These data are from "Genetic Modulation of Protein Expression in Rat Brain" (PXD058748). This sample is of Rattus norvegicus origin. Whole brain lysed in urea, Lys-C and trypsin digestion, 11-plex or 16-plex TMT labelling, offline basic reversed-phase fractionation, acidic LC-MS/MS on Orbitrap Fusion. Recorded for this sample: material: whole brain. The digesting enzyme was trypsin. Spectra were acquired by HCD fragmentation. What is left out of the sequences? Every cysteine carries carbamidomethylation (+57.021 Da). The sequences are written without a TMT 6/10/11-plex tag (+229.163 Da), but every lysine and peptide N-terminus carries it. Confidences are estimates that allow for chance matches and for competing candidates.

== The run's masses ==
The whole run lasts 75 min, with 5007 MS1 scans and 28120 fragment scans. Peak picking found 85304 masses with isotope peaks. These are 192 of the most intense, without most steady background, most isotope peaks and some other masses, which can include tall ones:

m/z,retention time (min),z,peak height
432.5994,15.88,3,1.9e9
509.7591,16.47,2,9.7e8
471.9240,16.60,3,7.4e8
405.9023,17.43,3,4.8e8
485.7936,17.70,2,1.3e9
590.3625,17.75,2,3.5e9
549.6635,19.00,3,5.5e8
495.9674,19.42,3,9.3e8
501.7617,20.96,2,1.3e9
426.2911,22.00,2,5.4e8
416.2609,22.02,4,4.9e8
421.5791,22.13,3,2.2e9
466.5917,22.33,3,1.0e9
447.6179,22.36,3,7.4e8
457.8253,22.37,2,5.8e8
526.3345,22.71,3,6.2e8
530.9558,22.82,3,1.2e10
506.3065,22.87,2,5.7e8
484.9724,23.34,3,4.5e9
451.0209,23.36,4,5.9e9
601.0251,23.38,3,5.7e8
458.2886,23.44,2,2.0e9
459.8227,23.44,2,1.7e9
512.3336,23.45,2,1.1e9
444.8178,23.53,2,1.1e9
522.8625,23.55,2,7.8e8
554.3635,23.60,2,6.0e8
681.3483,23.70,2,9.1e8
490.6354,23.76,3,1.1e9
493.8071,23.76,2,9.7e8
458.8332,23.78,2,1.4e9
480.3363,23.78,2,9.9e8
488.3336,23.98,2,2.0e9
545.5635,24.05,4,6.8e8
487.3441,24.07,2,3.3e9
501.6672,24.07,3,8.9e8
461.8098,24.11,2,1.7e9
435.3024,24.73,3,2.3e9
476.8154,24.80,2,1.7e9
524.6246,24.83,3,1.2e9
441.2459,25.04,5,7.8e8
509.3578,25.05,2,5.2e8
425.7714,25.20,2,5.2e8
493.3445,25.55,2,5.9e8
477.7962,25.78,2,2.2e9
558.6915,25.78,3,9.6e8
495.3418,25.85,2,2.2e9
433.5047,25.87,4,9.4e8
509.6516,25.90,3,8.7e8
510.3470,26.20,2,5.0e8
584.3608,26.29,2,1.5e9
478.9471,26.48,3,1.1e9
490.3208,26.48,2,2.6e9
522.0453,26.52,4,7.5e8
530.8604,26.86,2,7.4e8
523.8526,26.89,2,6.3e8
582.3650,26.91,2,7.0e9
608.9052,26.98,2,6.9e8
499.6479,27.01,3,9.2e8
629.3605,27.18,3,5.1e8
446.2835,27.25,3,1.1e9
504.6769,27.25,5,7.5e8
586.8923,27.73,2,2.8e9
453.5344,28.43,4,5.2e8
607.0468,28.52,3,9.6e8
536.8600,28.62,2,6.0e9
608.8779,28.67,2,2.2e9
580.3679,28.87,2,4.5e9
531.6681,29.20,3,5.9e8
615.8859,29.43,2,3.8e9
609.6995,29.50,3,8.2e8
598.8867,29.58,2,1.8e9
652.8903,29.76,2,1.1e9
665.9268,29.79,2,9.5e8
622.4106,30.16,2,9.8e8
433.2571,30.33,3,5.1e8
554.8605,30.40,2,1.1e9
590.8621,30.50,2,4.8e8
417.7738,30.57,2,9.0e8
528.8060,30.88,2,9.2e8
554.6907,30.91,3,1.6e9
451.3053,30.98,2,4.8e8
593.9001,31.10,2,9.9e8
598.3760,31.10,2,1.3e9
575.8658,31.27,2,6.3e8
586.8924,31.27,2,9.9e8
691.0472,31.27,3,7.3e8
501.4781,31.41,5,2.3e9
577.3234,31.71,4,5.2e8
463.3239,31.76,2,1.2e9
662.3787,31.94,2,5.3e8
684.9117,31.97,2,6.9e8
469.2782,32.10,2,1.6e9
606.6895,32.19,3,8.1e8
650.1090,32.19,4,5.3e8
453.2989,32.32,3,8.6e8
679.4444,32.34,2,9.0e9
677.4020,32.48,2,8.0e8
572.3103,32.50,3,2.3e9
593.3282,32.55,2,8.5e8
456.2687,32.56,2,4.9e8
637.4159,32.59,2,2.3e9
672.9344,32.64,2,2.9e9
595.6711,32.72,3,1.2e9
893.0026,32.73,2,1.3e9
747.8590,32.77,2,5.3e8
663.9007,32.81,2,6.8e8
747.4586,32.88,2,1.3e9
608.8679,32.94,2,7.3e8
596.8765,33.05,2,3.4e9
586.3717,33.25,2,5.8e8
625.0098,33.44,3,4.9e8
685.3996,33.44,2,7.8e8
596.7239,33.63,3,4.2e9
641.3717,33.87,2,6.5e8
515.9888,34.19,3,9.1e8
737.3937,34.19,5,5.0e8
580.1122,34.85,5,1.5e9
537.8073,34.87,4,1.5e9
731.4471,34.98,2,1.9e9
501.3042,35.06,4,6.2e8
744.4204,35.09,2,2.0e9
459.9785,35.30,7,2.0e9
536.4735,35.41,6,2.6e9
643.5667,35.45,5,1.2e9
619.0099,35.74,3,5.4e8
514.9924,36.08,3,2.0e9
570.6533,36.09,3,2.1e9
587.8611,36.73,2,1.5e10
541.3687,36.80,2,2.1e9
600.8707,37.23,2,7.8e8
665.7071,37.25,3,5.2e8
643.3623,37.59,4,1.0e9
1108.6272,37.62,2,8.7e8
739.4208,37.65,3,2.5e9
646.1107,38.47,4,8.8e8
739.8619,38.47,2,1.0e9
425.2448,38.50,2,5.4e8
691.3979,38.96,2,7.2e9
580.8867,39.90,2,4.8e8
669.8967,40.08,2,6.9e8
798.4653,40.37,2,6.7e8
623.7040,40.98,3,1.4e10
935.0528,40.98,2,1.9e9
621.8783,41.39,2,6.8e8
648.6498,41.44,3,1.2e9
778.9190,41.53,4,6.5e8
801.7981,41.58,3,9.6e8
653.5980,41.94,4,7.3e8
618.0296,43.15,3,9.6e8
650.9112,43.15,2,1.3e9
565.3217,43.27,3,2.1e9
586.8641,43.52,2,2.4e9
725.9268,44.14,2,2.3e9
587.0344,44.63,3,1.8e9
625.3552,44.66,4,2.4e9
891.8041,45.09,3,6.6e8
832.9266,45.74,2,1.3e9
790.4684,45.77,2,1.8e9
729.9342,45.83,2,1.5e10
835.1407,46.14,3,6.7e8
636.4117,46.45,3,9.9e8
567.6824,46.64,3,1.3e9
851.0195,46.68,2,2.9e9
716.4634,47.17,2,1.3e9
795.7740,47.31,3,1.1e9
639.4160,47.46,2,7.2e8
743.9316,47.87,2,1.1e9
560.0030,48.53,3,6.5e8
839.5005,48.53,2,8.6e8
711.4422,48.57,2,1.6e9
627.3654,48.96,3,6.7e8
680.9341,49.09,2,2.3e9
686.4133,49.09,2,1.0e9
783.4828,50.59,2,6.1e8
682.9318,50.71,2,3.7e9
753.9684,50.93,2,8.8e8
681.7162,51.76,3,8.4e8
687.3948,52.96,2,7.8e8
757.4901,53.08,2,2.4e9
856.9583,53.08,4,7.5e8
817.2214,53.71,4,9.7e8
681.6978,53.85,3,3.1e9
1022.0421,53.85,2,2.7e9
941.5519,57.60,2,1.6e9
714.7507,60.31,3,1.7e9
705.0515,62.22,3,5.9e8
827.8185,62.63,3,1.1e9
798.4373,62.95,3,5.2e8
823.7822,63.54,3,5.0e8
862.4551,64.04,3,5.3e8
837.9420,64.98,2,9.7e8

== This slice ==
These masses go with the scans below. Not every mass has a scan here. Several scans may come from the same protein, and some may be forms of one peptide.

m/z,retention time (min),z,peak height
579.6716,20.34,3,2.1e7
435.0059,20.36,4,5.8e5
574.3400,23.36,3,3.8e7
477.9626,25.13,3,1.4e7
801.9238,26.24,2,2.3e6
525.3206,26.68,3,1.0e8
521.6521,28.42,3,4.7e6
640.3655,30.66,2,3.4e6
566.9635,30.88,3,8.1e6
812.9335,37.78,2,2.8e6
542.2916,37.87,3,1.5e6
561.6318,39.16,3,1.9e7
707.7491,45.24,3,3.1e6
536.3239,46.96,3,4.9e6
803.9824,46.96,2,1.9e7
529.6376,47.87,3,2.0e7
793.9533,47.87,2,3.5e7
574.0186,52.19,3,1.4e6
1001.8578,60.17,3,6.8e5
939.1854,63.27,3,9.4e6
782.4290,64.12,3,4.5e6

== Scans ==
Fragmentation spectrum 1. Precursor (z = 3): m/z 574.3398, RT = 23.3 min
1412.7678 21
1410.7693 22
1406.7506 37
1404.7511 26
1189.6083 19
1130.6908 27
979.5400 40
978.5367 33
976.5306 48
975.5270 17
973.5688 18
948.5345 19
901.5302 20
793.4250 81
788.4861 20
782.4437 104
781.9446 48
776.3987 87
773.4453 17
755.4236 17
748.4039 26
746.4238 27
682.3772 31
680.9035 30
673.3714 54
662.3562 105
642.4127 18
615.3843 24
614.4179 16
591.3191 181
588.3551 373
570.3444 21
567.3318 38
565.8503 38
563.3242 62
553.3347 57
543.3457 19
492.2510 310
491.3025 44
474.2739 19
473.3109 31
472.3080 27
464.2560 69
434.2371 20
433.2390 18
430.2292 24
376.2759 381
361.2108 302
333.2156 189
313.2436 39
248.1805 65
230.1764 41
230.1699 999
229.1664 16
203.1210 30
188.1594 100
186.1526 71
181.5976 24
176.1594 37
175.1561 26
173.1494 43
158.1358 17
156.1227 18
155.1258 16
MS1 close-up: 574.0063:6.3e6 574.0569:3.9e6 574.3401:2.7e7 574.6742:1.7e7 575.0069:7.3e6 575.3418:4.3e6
Peptide call: MMVANKPDK 99%
Ion assignments: 230.1699: cleaved tag, 376.2759: y1+, 588.3551: y3+, 492.2510: b2+, 361.2108: b1+, 333.2156: a1+, 591.3191: b3+, 662.3562: b4+, 776.3987: b5+, 464.2560: a2+, 563.3242: a3+, 673.3714: b8++, 491.3025: y2+, 565.8503: y6++, 567.3318: b6++, 473.3109: y4++, 680.9035: y8++, 472.3080: internal-NK, 1130.6908: y6+, 748.4039: a5+, 615.3843: y7++, 570.3444: y3-H2O+, 474.2739: y2-NH3+, 543.3457: internal-ANK, 642.4127: internal-VANK

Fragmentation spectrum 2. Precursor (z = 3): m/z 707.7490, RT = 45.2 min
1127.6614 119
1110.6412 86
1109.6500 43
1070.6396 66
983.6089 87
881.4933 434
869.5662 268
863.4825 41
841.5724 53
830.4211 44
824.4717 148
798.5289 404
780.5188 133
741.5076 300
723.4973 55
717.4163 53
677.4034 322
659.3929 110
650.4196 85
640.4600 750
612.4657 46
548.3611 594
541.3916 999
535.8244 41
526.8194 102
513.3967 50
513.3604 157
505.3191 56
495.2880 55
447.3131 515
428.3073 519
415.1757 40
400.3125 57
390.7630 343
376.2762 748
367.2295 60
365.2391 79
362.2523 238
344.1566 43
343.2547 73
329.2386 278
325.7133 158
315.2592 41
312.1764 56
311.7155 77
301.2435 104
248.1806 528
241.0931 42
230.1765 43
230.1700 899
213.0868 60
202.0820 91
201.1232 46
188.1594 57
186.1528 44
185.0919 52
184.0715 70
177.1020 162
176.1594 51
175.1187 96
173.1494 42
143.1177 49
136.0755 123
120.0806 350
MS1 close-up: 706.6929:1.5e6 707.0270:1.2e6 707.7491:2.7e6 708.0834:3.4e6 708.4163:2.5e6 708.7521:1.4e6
Peptide call: VVLVTGANSGIGFETAK 99%
Ion assignments: 541.3916: b3+, 230.1700: cleaved tag, 640.4600: b4+, 376.2762: y1+, 548.3611: y3+, 428.3073: b2+, 447.3131: y2+, 881.4933: y6+, 798.5289: b6+, 120.0806: immonium F, 677.4034: y4+, 741.5076: b5+, 329.2386: b1+, 869.5662: b7+, 824.4717: y5+, 780.5188: b6-H2O+, 1127.6614: b10+, 659.3929: y4-H2O+, 301.2435: a1+, 202.0820: internal-NS, 983.6089: b8+, 1110.6412: b10-NH3+, 184.0715: internal-NS-H2O, 1070.6396: b9+, 400.3125: a2+, 723.4973: b5-H2O+, 841.5724: a7+, 513.3967: a3+, 612.4657: a4+, 201.1232: internal-VT, 1109.6500: b10-H2O+, 344.1566: internal-TGAN, 863.4825: y6-H2O+

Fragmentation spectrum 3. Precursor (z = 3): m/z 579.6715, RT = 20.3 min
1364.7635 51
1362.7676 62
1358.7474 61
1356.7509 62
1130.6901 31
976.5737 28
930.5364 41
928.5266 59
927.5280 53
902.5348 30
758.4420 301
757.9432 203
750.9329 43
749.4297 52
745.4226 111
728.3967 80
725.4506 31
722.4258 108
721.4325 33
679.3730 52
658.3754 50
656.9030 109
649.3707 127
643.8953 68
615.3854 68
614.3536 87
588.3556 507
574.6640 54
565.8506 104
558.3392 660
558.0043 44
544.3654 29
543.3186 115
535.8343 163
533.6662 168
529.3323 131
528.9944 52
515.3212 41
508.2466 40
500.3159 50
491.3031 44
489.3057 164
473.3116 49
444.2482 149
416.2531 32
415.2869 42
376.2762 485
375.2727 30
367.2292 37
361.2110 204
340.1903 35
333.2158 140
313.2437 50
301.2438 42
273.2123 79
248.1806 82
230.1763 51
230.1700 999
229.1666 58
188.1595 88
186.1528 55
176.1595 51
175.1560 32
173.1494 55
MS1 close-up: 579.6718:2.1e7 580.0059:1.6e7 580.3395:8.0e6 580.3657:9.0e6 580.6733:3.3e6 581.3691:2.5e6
Compared with scan 1, this peptide measures about 16.00 Da heavier. Shared peaks include scan 1's b1+, y1+, y2+, y3+, y4++, y6+, y6++ and y7++. Shifted by that mass: that scan's b2+ to 508.2466.
Peptide call: MM[Oxidation]VANKPDK 95%
Ion assignments: 230.1700: cleaved tag, 558.3392: precursor-CH4SO+++, 588.3556: y3+, 376.2762: y1+, 361.2110: b1+, 444.2482: b2-CH4SO+, 333.2158: a1+, 543.3186: b3-CH4SO+, 565.8506: y6++, 614.3536: b4-CH4SO+, 728.3967: b5-CH4SO+, 615.3854: y7++, 473.3116: y4++, 491.3031: y2+, 508.2466: b2+, 1130.6901: y6+

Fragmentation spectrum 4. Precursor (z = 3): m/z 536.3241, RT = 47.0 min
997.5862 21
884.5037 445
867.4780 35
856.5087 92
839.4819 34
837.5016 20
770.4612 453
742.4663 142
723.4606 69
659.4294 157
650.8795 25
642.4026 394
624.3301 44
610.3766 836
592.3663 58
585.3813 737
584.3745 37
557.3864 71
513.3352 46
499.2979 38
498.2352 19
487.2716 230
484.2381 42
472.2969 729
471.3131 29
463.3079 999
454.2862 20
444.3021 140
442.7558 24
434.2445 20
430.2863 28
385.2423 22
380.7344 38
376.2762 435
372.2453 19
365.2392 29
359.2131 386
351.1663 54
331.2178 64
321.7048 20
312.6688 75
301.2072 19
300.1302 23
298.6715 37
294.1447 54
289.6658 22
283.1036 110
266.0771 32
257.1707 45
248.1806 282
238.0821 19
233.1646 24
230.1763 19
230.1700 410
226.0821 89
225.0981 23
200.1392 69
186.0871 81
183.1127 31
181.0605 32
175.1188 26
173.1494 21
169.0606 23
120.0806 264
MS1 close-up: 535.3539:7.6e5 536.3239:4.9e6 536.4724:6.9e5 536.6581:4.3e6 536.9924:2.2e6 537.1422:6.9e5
Peptide call: EILGQNLFSK 99%
Ion assignments: 463.3079: y2+, 610.3766: y3+, 585.3813: b3+, 472.2969: b2+, 770.4612: b5+, 884.5037: b6+, 376.2762: y1+, 230.1700: cleaved tag, 642.4026: b4+, 359.2131: b1+, 120.0806: immonium F, 742.4663: a5+, 444.3021: a2+, 856.5087: a6+, 186.0871: internal-GQ, 557.3864: a3+, 723.4606: y4+, 331.2178: a1+, 592.3663: y3-H2O+, 867.4780: b6-NH3+, 300.1302: internal-GQN, 997.5862: b7+, 454.2862: b2-H2O+, 837.5016: y5+

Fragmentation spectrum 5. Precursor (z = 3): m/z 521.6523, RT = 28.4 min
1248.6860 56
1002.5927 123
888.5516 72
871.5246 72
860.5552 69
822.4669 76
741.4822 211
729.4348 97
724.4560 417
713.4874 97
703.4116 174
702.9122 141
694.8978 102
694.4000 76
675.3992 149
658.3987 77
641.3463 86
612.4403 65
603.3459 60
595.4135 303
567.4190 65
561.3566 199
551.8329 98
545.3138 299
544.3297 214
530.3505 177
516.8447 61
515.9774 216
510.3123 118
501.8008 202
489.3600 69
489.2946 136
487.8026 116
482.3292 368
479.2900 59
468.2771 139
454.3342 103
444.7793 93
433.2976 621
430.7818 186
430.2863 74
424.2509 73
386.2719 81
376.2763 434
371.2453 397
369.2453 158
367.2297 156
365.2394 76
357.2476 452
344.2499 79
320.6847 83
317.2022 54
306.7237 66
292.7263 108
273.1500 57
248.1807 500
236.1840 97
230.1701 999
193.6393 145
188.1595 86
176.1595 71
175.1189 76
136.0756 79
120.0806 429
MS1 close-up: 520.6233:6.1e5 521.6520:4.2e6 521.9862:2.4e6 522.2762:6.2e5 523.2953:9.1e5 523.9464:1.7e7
Peptide call: RLLEFNQGK 99%
Ion assignments: 230.1701: cleaved tag, 433.2976: y2+, 376.2763: y1+, 120.0806: immonium F, 724.4560: b4-NH3+, 371.2453: b4++, 482.3292: b2-NH3+, 595.4135: b3-NH3+, 515.9774: precursor-NH3+++, 544.3297: y3-NH3+, 741.4822: b4+, 501.8008: b6++, 561.3566: y3+, 675.3992: y4+, 193.6393: b1++, 1002.5927: b6+, 713.4874: a4+, 444.7793: b5++, 386.2719: b1+, 822.4669: y5+, 871.5246: b5-NH3+, 888.5516: b5+, 860.5552: a5+, 306.7237: b3++, 612.4403: b3+

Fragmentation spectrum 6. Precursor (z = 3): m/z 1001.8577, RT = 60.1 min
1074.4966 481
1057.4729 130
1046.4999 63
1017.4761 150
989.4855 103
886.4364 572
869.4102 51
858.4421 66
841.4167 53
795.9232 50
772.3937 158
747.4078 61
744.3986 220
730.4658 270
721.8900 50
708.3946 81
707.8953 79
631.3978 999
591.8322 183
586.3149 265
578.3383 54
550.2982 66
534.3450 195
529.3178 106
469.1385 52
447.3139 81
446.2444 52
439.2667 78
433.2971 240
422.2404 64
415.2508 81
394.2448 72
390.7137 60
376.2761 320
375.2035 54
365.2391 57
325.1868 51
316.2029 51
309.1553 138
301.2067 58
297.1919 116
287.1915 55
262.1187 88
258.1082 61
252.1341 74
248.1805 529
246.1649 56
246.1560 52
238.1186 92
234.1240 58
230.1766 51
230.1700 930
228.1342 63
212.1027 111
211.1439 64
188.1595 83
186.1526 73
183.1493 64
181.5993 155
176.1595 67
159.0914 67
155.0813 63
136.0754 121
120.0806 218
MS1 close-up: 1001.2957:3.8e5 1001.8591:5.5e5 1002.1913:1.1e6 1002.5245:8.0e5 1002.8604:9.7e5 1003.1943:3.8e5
Peptide call: GQGNWNMGPPGGLQEFNFIVPTGK 99%
Ion assignments: 631.3978: y4+, 230.1700: cleaved tag, 886.4364: b6+, 1074.4966: b8+, 376.2761: y1+, 730.4658: y5+, 586.3149: b4+, 433.2971: y2+, 744.3986: a5+, 120.0806: immonium F, 534.3450: y3+, 772.3937: b5+, 1017.4761: b7+, 309.1553: internal-GPPG, 1057.4729: b8-NH3+, 212.1027: internal-PGG, 989.4855: a7+, 262.1187: internal-FN, 415.2508: b2+, 252.1341: internal-GPP, 159.0914: immonium W, 550.2982: internal-PPGGLQ, 858.4421: a6+, 422.2404: internal-PPGGL, 228.1342: internal-GGL, 1046.4999: a8+, 155.0813: internal-GP, 258.1082: internal-QE, 234.1240: internal-FN-CO, 287.1915: b1+, 375.2035: internal-NFI, 316.2029: y4++, 325.1868: internal-PGGL, 869.4102: b6-NH3+

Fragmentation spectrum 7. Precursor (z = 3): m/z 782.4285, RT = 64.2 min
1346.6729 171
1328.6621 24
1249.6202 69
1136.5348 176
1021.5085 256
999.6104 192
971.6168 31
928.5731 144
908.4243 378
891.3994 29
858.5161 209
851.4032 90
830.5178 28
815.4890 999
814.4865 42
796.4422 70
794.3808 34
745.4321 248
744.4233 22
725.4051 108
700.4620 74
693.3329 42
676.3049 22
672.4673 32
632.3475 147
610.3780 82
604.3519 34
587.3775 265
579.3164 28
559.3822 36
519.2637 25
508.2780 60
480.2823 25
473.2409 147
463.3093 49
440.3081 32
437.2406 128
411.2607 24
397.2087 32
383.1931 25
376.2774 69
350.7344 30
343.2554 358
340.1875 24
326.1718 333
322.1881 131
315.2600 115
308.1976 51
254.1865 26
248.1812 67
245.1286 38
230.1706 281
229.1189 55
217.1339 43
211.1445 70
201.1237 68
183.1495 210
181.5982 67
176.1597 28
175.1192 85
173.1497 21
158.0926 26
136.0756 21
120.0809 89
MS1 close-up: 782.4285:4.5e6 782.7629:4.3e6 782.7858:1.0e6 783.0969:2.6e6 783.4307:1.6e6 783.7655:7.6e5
Peptide call: LPFLDIAPLDIGGTNQEFR 99%
Ion assignments: 815.4890: b5+, 908.4243: y8+, 343.2554: b1+, 326.1718: internal-PLD, 230.1706: cleaved tag, 587.3775: b3+, 1021.5085: y9+, 183.1495: internal-PL-CO, 999.6104: b7+, 1136.5348: y10+, 1346.6729: y12+, 473.2409: internal-PFLD, 928.5731: b6+, 322.1881: y2+, 315.2600: a1+, 851.4032: y7+, 120.0809: immonium F, 175.1192: y1+, 700.4620: b4+, 211.1445: internal-PL, 1249.6202: y11+, 201.1237: internal-LD-CO, 229.1189: internal-LD, 217.1339: internal-PF-CO, 693.3329: y5+, 245.1286: internal-PF, 559.3822: a3+, 794.3808: y6+, 672.4673: a4+, 397.2087: internal-DIAP, 440.3081: b2+, 971.6168: a7+, 891.3994: y8-NH3+, 158.0926: y1-NH3+, 1328.6621: y12-H2O+, 676.3049: y5-NH3+

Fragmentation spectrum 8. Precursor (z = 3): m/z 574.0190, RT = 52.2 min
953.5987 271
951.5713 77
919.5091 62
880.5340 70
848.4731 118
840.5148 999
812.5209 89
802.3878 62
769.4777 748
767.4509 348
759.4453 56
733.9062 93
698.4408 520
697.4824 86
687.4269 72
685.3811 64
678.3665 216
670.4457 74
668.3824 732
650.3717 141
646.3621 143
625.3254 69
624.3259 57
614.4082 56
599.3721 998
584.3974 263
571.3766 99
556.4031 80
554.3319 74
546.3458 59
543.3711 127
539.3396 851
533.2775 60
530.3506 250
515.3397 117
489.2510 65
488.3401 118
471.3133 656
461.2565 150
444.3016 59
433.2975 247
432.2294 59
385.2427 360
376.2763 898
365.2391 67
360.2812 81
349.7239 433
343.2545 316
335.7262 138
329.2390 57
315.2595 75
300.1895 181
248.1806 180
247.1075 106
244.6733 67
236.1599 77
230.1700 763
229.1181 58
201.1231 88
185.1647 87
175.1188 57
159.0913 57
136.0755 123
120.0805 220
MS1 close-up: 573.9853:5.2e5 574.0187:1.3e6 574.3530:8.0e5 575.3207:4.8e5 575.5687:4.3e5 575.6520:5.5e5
Peptide call: LQQVAALVEYK 99%
Ion assignments: 840.5148: b6+, 599.3721: b3+, 376.2763: y1+, 539.3396: y2+, 230.1700: cleaved tag, 769.4777: b5+, 668.3824: y3+, 471.3133: b2+, 698.4408: b4+, 767.4509: y4+, 343.2545: b1+, 953.5987: b7+, 650.3717: y3-H2O+, 136.0755: immonium Y, 571.3766: a3+, 812.5209: a6+, 201.1231: internal-VE-CO, 951.5713: y6+, 315.2595: a1+, 670.4457: a4+, 880.5340: y5+, 229.1181: internal-VE

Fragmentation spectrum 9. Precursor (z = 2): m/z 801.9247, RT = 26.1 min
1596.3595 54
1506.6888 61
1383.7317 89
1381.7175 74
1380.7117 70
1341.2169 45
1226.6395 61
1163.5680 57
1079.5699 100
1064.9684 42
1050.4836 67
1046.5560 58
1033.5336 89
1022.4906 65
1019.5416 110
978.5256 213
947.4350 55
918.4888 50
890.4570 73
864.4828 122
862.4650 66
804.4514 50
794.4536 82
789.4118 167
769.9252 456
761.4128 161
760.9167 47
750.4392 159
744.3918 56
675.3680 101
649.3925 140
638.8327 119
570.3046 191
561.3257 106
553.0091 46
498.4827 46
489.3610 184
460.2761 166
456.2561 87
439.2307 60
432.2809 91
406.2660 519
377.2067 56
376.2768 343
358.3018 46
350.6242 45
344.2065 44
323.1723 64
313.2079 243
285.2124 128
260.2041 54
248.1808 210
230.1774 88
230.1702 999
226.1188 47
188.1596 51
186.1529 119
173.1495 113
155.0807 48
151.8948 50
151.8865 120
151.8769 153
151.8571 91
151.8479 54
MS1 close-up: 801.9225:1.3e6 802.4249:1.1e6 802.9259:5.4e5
Peptide call: M[Oxidation]FTNNTCLK 99%
Ion assignments: 230.1702: cleaved tag, 769.9252: precursor-CH4SO++, 376.2768: y1+, 978.5256: y6+, 489.3610: y2+, 789.4118: b5-CH4SO+, 460.2761: b2-CH4SO+, 750.4392: y4+, 649.3925: y3+, 864.4828: y5+, 561.3257: b3-CH4SO+, 675.3680: b4-CH4SO+, 1079.5699: y7+, 890.4570: b6-CH4SO+, 1050.4836: b7-CH4SO+, 1226.6395: y8+, 1163.5680: b8-CH4SO+, 377.2067: b1+

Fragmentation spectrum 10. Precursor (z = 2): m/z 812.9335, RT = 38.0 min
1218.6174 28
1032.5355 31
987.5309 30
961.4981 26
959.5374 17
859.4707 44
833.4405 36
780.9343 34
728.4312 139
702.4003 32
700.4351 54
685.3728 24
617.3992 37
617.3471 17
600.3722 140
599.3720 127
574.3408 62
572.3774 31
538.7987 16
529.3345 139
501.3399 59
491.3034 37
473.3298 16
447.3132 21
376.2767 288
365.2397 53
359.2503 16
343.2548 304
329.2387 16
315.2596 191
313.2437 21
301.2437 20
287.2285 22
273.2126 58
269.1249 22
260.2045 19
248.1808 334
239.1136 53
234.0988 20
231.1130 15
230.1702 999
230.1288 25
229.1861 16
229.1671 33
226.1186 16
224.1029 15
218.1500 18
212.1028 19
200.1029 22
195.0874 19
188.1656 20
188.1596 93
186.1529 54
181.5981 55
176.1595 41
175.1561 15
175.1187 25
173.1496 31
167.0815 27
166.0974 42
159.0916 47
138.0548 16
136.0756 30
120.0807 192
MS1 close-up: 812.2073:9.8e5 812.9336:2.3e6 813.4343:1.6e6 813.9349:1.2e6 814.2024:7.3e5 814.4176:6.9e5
Peptide call: LWAQMQM[Oxidation]DK 99%
Ion assignments: 230.1702: cleaved tag, 343.2548: b1+, 376.2767: y1+, 315.2596: a1+, 600.3722: b3+, 728.4312: b4+, 529.3345: b2+, 574.3408: y3-CH4SO+, 501.3399: a2+, 700.4351: a4+, 159.0916: immonium W, 859.4707: b5+, 491.3034: y2+, 833.4405: y5-CH4SO+, 780.9343: precursor-CH4SO++, 702.4003: y4-CH4SO+, 572.3774: a3+, 1032.5355: y7-CH4SO+, 987.5309: b6+, 1218.6174: y8-CH4SO+, 961.4981: y6-CH4SO+, 959.5374: a6+, 359.2503: y1-NH3+

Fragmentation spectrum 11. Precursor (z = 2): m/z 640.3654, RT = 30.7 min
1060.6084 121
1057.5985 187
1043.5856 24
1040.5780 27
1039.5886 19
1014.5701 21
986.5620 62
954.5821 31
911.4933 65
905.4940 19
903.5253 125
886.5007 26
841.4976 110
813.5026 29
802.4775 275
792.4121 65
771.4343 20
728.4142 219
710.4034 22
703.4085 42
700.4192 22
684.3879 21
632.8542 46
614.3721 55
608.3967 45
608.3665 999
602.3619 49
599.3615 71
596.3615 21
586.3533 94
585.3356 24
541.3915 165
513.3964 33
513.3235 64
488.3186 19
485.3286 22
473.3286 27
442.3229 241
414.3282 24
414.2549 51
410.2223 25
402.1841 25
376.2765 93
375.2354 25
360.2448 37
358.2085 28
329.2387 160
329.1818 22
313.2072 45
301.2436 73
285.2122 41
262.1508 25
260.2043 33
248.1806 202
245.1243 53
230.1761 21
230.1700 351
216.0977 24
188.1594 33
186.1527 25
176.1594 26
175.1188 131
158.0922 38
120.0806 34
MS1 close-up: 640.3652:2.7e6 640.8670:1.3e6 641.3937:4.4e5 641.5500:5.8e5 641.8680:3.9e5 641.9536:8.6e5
Peptide call: M[Oxidation]TVTNLLSR 99%
Ion assignments: 608.3665: precursor-CH4SO++, 230.1700: cleaved tag, 802.4775: y7+, 728.4142: b5-CH4SO+, 175.1188: y1+, 903.5253: y8+, 841.4976: b6-CH4SO+, 792.4121: b5+, 513.3235: b3-CH4SO+, 614.3721: b4-CH4SO+, 245.1243: y2-NH3+, 414.2549: b2-CH4SO+, 602.3619: y5+, 703.4085: y6+, 158.0922: y1-NH3+, 954.5821: b7-CH4SO+, 358.2085: y3-NH3+, 886.5007: y8-NH3+, 375.2354: y3+, 262.1508: y2+, 585.3356: y5-NH3+, 488.3186: y4+, 905.4940: b6+

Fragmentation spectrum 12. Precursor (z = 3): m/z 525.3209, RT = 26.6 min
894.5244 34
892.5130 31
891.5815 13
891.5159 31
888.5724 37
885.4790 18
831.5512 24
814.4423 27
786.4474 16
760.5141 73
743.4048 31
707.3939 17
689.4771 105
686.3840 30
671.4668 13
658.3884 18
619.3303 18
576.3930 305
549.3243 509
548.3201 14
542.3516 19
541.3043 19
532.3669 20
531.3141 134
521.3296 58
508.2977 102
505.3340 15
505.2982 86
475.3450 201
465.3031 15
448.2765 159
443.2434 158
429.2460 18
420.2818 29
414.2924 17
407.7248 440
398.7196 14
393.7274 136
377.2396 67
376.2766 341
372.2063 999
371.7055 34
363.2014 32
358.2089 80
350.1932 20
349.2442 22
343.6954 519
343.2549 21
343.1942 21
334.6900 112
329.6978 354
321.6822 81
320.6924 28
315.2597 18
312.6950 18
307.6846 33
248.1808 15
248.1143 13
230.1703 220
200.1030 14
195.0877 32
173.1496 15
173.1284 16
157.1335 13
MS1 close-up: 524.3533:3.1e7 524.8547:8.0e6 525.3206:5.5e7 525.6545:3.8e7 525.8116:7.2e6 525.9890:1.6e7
Peptide call: FATHGAALTVK 99%
Ion assignments: 372.2063: b5++, 343.6954: b4++, 549.3243: b3+, 407.7248: b6++, 376.2766: y1+, 576.3930: y3+, 230.1703: cleaved tag, 475.3450: y2+, 448.2765: b2+, 443.2434: b7++, 531.3141: b3-H2O+, 334.6900: b4-H2O++, 689.4771: y4+, 760.5141: y5+, 377.2396: b1+, 521.3296: a3+, 888.5724: y7+, 363.2014: b5-H2O++, 195.0877: internal-HG, 743.4048: b5+, 686.3840: b4+, 420.2818: a2+, 814.4423: b6+, 831.5512: y6+, 349.2442: a1+, 541.3043: b9-H2O++, 658.3884: a4+, 885.4790: b7+, 786.4474: a6+, 398.7196: b6-H2O++, 200.1030: internal-GAA, 671.4668: y4-H2O+

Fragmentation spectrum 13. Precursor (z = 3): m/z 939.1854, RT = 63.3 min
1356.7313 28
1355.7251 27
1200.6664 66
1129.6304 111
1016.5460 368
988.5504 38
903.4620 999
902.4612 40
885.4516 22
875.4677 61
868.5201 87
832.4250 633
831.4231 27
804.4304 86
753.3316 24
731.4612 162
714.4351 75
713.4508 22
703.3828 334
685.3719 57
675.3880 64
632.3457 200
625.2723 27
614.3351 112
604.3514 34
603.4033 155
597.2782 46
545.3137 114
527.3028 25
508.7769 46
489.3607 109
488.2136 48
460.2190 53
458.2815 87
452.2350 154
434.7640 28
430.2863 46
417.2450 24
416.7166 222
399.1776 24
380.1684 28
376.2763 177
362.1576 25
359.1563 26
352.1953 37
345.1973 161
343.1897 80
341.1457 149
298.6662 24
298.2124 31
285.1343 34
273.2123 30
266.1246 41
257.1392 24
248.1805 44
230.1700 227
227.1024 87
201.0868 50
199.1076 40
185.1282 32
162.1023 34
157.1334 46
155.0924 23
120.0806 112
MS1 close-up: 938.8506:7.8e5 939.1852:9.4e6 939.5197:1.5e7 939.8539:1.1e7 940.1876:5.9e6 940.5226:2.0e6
Peptide call: DLSSAEAILALFPENFHQNLK 99%
Ion assignments: 903.4620: b7+, 832.4250: b6+, 1016.5460: b8+, 703.3828: b5+, 230.1700: cleaved tag, 632.3457: b4+, 376.2763: y1+, 731.4612: y4+, 345.1973: b1+, 603.4033: y3+, 341.1457: internal-PEN, 545.3137: b3+, 120.0806: immonium F, 614.3351: b4-H2O+, 1129.6304: b9+, 489.3607: y2+, 227.1024: internal-PE, 868.5201: y5+, 458.2815: b2+, 804.4304: a6+, 714.4351: y4-NH3+, 1200.6664: b10+, 675.3880: a5+, 875.4677: a7+, 685.3719: b5-H2O+, 201.0868: internal-AE, 488.2136: internal-FPEN, 157.1334: internal-AI-CO, 430.2863: a2+, 266.1246: internal-HQ, 199.1076: internal-PE-CO, 988.5504: a8+, 604.3514: a4+, 285.1343: internal-FH, 185.1282: internal-AI, 298.2124: internal-AIL, 380.1684: internal-HQN, 1356.7313: y9+ iso1, 434.7640: y5++, 1355.7251: y9+, 625.2723: internal-PENFH, 359.1563: internal-SAEA, 527.3028: b3-H2O+, 753.3316: internal-PENFHQ, 399.1776: internal-NFH, 257.1392: internal-FH-CO, 885.4516: b7-H2O+, 713.4508: y4-H2O+

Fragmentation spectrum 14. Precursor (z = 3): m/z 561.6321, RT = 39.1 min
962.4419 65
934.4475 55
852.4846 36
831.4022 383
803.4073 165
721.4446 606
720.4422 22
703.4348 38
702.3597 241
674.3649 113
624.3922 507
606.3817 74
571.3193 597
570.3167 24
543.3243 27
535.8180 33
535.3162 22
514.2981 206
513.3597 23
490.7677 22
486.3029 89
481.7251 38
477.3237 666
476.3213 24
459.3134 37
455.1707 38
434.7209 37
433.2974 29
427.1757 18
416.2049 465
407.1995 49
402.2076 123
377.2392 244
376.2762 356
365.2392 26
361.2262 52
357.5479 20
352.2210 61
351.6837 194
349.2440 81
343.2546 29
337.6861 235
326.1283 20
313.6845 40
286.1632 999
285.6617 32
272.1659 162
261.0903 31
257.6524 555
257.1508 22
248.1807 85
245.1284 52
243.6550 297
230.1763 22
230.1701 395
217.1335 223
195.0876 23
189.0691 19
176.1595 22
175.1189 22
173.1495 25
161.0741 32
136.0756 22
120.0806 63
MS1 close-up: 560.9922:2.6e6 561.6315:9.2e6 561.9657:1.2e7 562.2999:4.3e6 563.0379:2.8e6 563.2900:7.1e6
Peptide call: FHGMEMPFTK 99%
Ion assignments: 286.1632: b3++, 477.3237: y2+, 721.4446: y4+, 571.3193: b3+, 257.6524: b2++, 624.3922: y3+, 416.2049: b5++, 230.1701: cleaved tag, 831.4022: b5+, 376.2762: y1+, 377.2392: b1+, 702.3597: b4+, 217.1335: internal-PF-CO, 514.2981: b2+, 351.6837: b4++, 803.4073: a5+, 674.3649: a4+, 486.3029: a2+, 349.2440: a1+, 606.3817: y3-H2O+, 962.4419: b6+, 120.0806: immonium F, 352.2210: y4-H2O++, 934.4475: a6+, 245.1284: internal-PF, 361.2262: y4++, 407.1995: b5-H2O++, 703.4348: y4-H2O+, 455.1707: internal-HGME, 481.7251: b6++, 459.3134: y2-H2O+, 852.4846: y5+, 161.0741: internal-GM-CO, 261.0903: internal-ME, 543.3243: a3+, 195.0876: internal-HG, 326.1283: internal-HGM, 189.0691: internal-GM

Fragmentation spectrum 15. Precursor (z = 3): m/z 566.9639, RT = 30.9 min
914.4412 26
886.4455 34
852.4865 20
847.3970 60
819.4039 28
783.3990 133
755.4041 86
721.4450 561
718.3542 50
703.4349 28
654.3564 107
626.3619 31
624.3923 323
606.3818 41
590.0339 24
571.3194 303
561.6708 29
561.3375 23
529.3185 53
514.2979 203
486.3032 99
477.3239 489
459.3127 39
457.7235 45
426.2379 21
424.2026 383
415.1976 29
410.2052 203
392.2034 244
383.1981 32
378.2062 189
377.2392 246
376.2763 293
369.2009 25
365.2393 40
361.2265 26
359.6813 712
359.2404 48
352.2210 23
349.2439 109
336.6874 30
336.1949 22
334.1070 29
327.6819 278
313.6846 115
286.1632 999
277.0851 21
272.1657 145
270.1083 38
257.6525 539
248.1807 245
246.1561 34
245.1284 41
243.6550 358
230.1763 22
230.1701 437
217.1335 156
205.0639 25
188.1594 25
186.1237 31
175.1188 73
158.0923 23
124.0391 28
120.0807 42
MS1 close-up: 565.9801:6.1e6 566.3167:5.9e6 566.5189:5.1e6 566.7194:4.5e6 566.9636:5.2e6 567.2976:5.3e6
Compared with scan 14, the neutral mass is about 16.00 Da heavier. Shared peaks include scan 14's b3+, b3++, y1+, y2+, y3+, y4+, y4++ and y5+. Moved by the same mass, divided by the ion's charge: scan 14's b4+ to 718.3542, b4++ to 359.6813, b5+ to 847.3970, b5++ to 424.2026.
Peptide call: FHGM[Oxidation]EMPFTK 99%
Ion assignments: 286.1632: b3++, 359.6813: b4++, 721.4450: y4+, 257.6525: b2++, 477.3239: y2+, 230.1701: cleaved tag, 424.2026: b5++, 624.3923: y3+, 571.3194: b3+, 376.2763: y1+, 377.2392: b1+, 514.2979: b2+, 217.1335: internal-PF-CO, 783.3990: b5-CH4SO+, 349.2439: a1+, 654.3564: b4-CH4SO+, 486.3032: a2+, 847.3970: b5+, 718.3542: b4+, 120.0807: immonium F, 245.1284: internal-PF, 606.3818: y3-H2O+, 459.3127: y2-H2O+, 415.1976: b5-H2O++, 334.1070: internal-GM[Oxidation]E, 703.4349: y4-H2O+, 819.4039: a5+, 914.4412: b6-CH4SO+, 361.2265: y4++, 205.0639: internal-GM[Oxidation], 352.2210: y4-H2O++, 277.0851: internal-M[Oxidation]E, 852.4865: y5+

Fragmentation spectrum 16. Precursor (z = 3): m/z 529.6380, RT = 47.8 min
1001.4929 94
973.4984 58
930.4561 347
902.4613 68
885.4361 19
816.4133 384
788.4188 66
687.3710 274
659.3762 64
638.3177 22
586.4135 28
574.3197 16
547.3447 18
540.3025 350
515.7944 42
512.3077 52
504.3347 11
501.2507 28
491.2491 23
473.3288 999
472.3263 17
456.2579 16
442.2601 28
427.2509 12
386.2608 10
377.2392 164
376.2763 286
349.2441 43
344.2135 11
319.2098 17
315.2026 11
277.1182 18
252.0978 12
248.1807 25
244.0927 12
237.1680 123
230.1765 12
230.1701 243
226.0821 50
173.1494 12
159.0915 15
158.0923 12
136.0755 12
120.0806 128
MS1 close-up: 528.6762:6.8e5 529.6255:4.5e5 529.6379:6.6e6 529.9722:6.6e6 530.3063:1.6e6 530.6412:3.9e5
Peptide call: FYFENALPK 99%
Ion assignments: 473.3288: y2+, 816.4133: b4+, 540.3025: b2+, 930.4561: b5+, 376.2763: y1+, 687.3710: b3+, 230.1701: cleaved tag, 377.2392: b1+, 120.0806: immonium F, 237.1680: y2++, 1001.4929: b6+, 902.4613: a5+, 788.4188: a4+, 659.3762: a3+, 973.4984: a6+, 512.3077: a2+, 226.0821: internal-EN-H2O, 349.2441: a1+, 515.7944: y7-NH3++, 442.2601: y6-NH3++, 586.4135: y3+, 277.1182: internal-FE, 136.0755: immonium Y, 244.0927: internal-EN

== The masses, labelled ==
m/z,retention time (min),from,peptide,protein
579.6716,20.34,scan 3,MM[Oxidation]VANKPDK,Snx2
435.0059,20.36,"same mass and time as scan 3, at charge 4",MM[Oxidation]VANKPDK,Snx2
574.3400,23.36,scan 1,MMVANKPDK,Snx2
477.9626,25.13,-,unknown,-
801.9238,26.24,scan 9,M[Oxidation]FTNNTCLK,Hecw2
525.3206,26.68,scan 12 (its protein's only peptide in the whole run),FATHGAALTVK,Pspc1 (rests on one peptide)
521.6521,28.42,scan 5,RLLEFNQGK,Gars1
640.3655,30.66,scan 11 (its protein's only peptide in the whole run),M[Oxidation]TVTNLLSR,Lmod1 (rests on one peptide)
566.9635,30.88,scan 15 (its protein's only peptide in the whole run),FHGM[Oxidation]EMPFTK,Chkb (rests on one peptide)
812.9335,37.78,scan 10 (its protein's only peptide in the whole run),LWAQMQM[Oxidation]DK,Ranbp3 (rests on one peptide)
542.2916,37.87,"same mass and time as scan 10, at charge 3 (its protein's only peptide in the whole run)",LWAQMQM[Oxidation]DK,Ranbp3 (rests on one peptide)
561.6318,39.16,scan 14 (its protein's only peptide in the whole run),FHGMEMPFTK,Chkb (rests on one peptide)
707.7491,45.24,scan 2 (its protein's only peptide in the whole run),VVLVTGANSGIGFETAK,WW domain-containing oxidoreductase (A0ABK0L3D1) (rests on one peptide)
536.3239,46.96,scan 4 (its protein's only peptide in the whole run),EILGQNLFSK,Htatip2 (rests on one peptide)
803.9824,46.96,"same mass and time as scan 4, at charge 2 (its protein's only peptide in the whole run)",EILGQNLFSK,Htatip2 (rests on one peptide)
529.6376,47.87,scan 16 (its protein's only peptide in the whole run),FYFENALPK,Camk2d (rests on one peptide)
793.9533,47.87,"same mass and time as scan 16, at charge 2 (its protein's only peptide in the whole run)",FYFENALPK,Camk2d (rests on one peptide)
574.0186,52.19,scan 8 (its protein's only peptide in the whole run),LQQVAALVEYK,Plxnb3 (rests on one peptide)
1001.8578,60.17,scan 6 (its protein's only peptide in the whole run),GQGNWNMGPPGGLQEFNFIVPTGK,Fubp1 (rests on one peptide)
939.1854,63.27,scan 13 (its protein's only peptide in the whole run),DLSSAEAILALFPENFHQNLK,Commd9 (rests on one peptide)
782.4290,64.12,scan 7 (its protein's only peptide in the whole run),LPFLDIAPLDIGGTNQEFR,Col1a2 (rests on one peptide)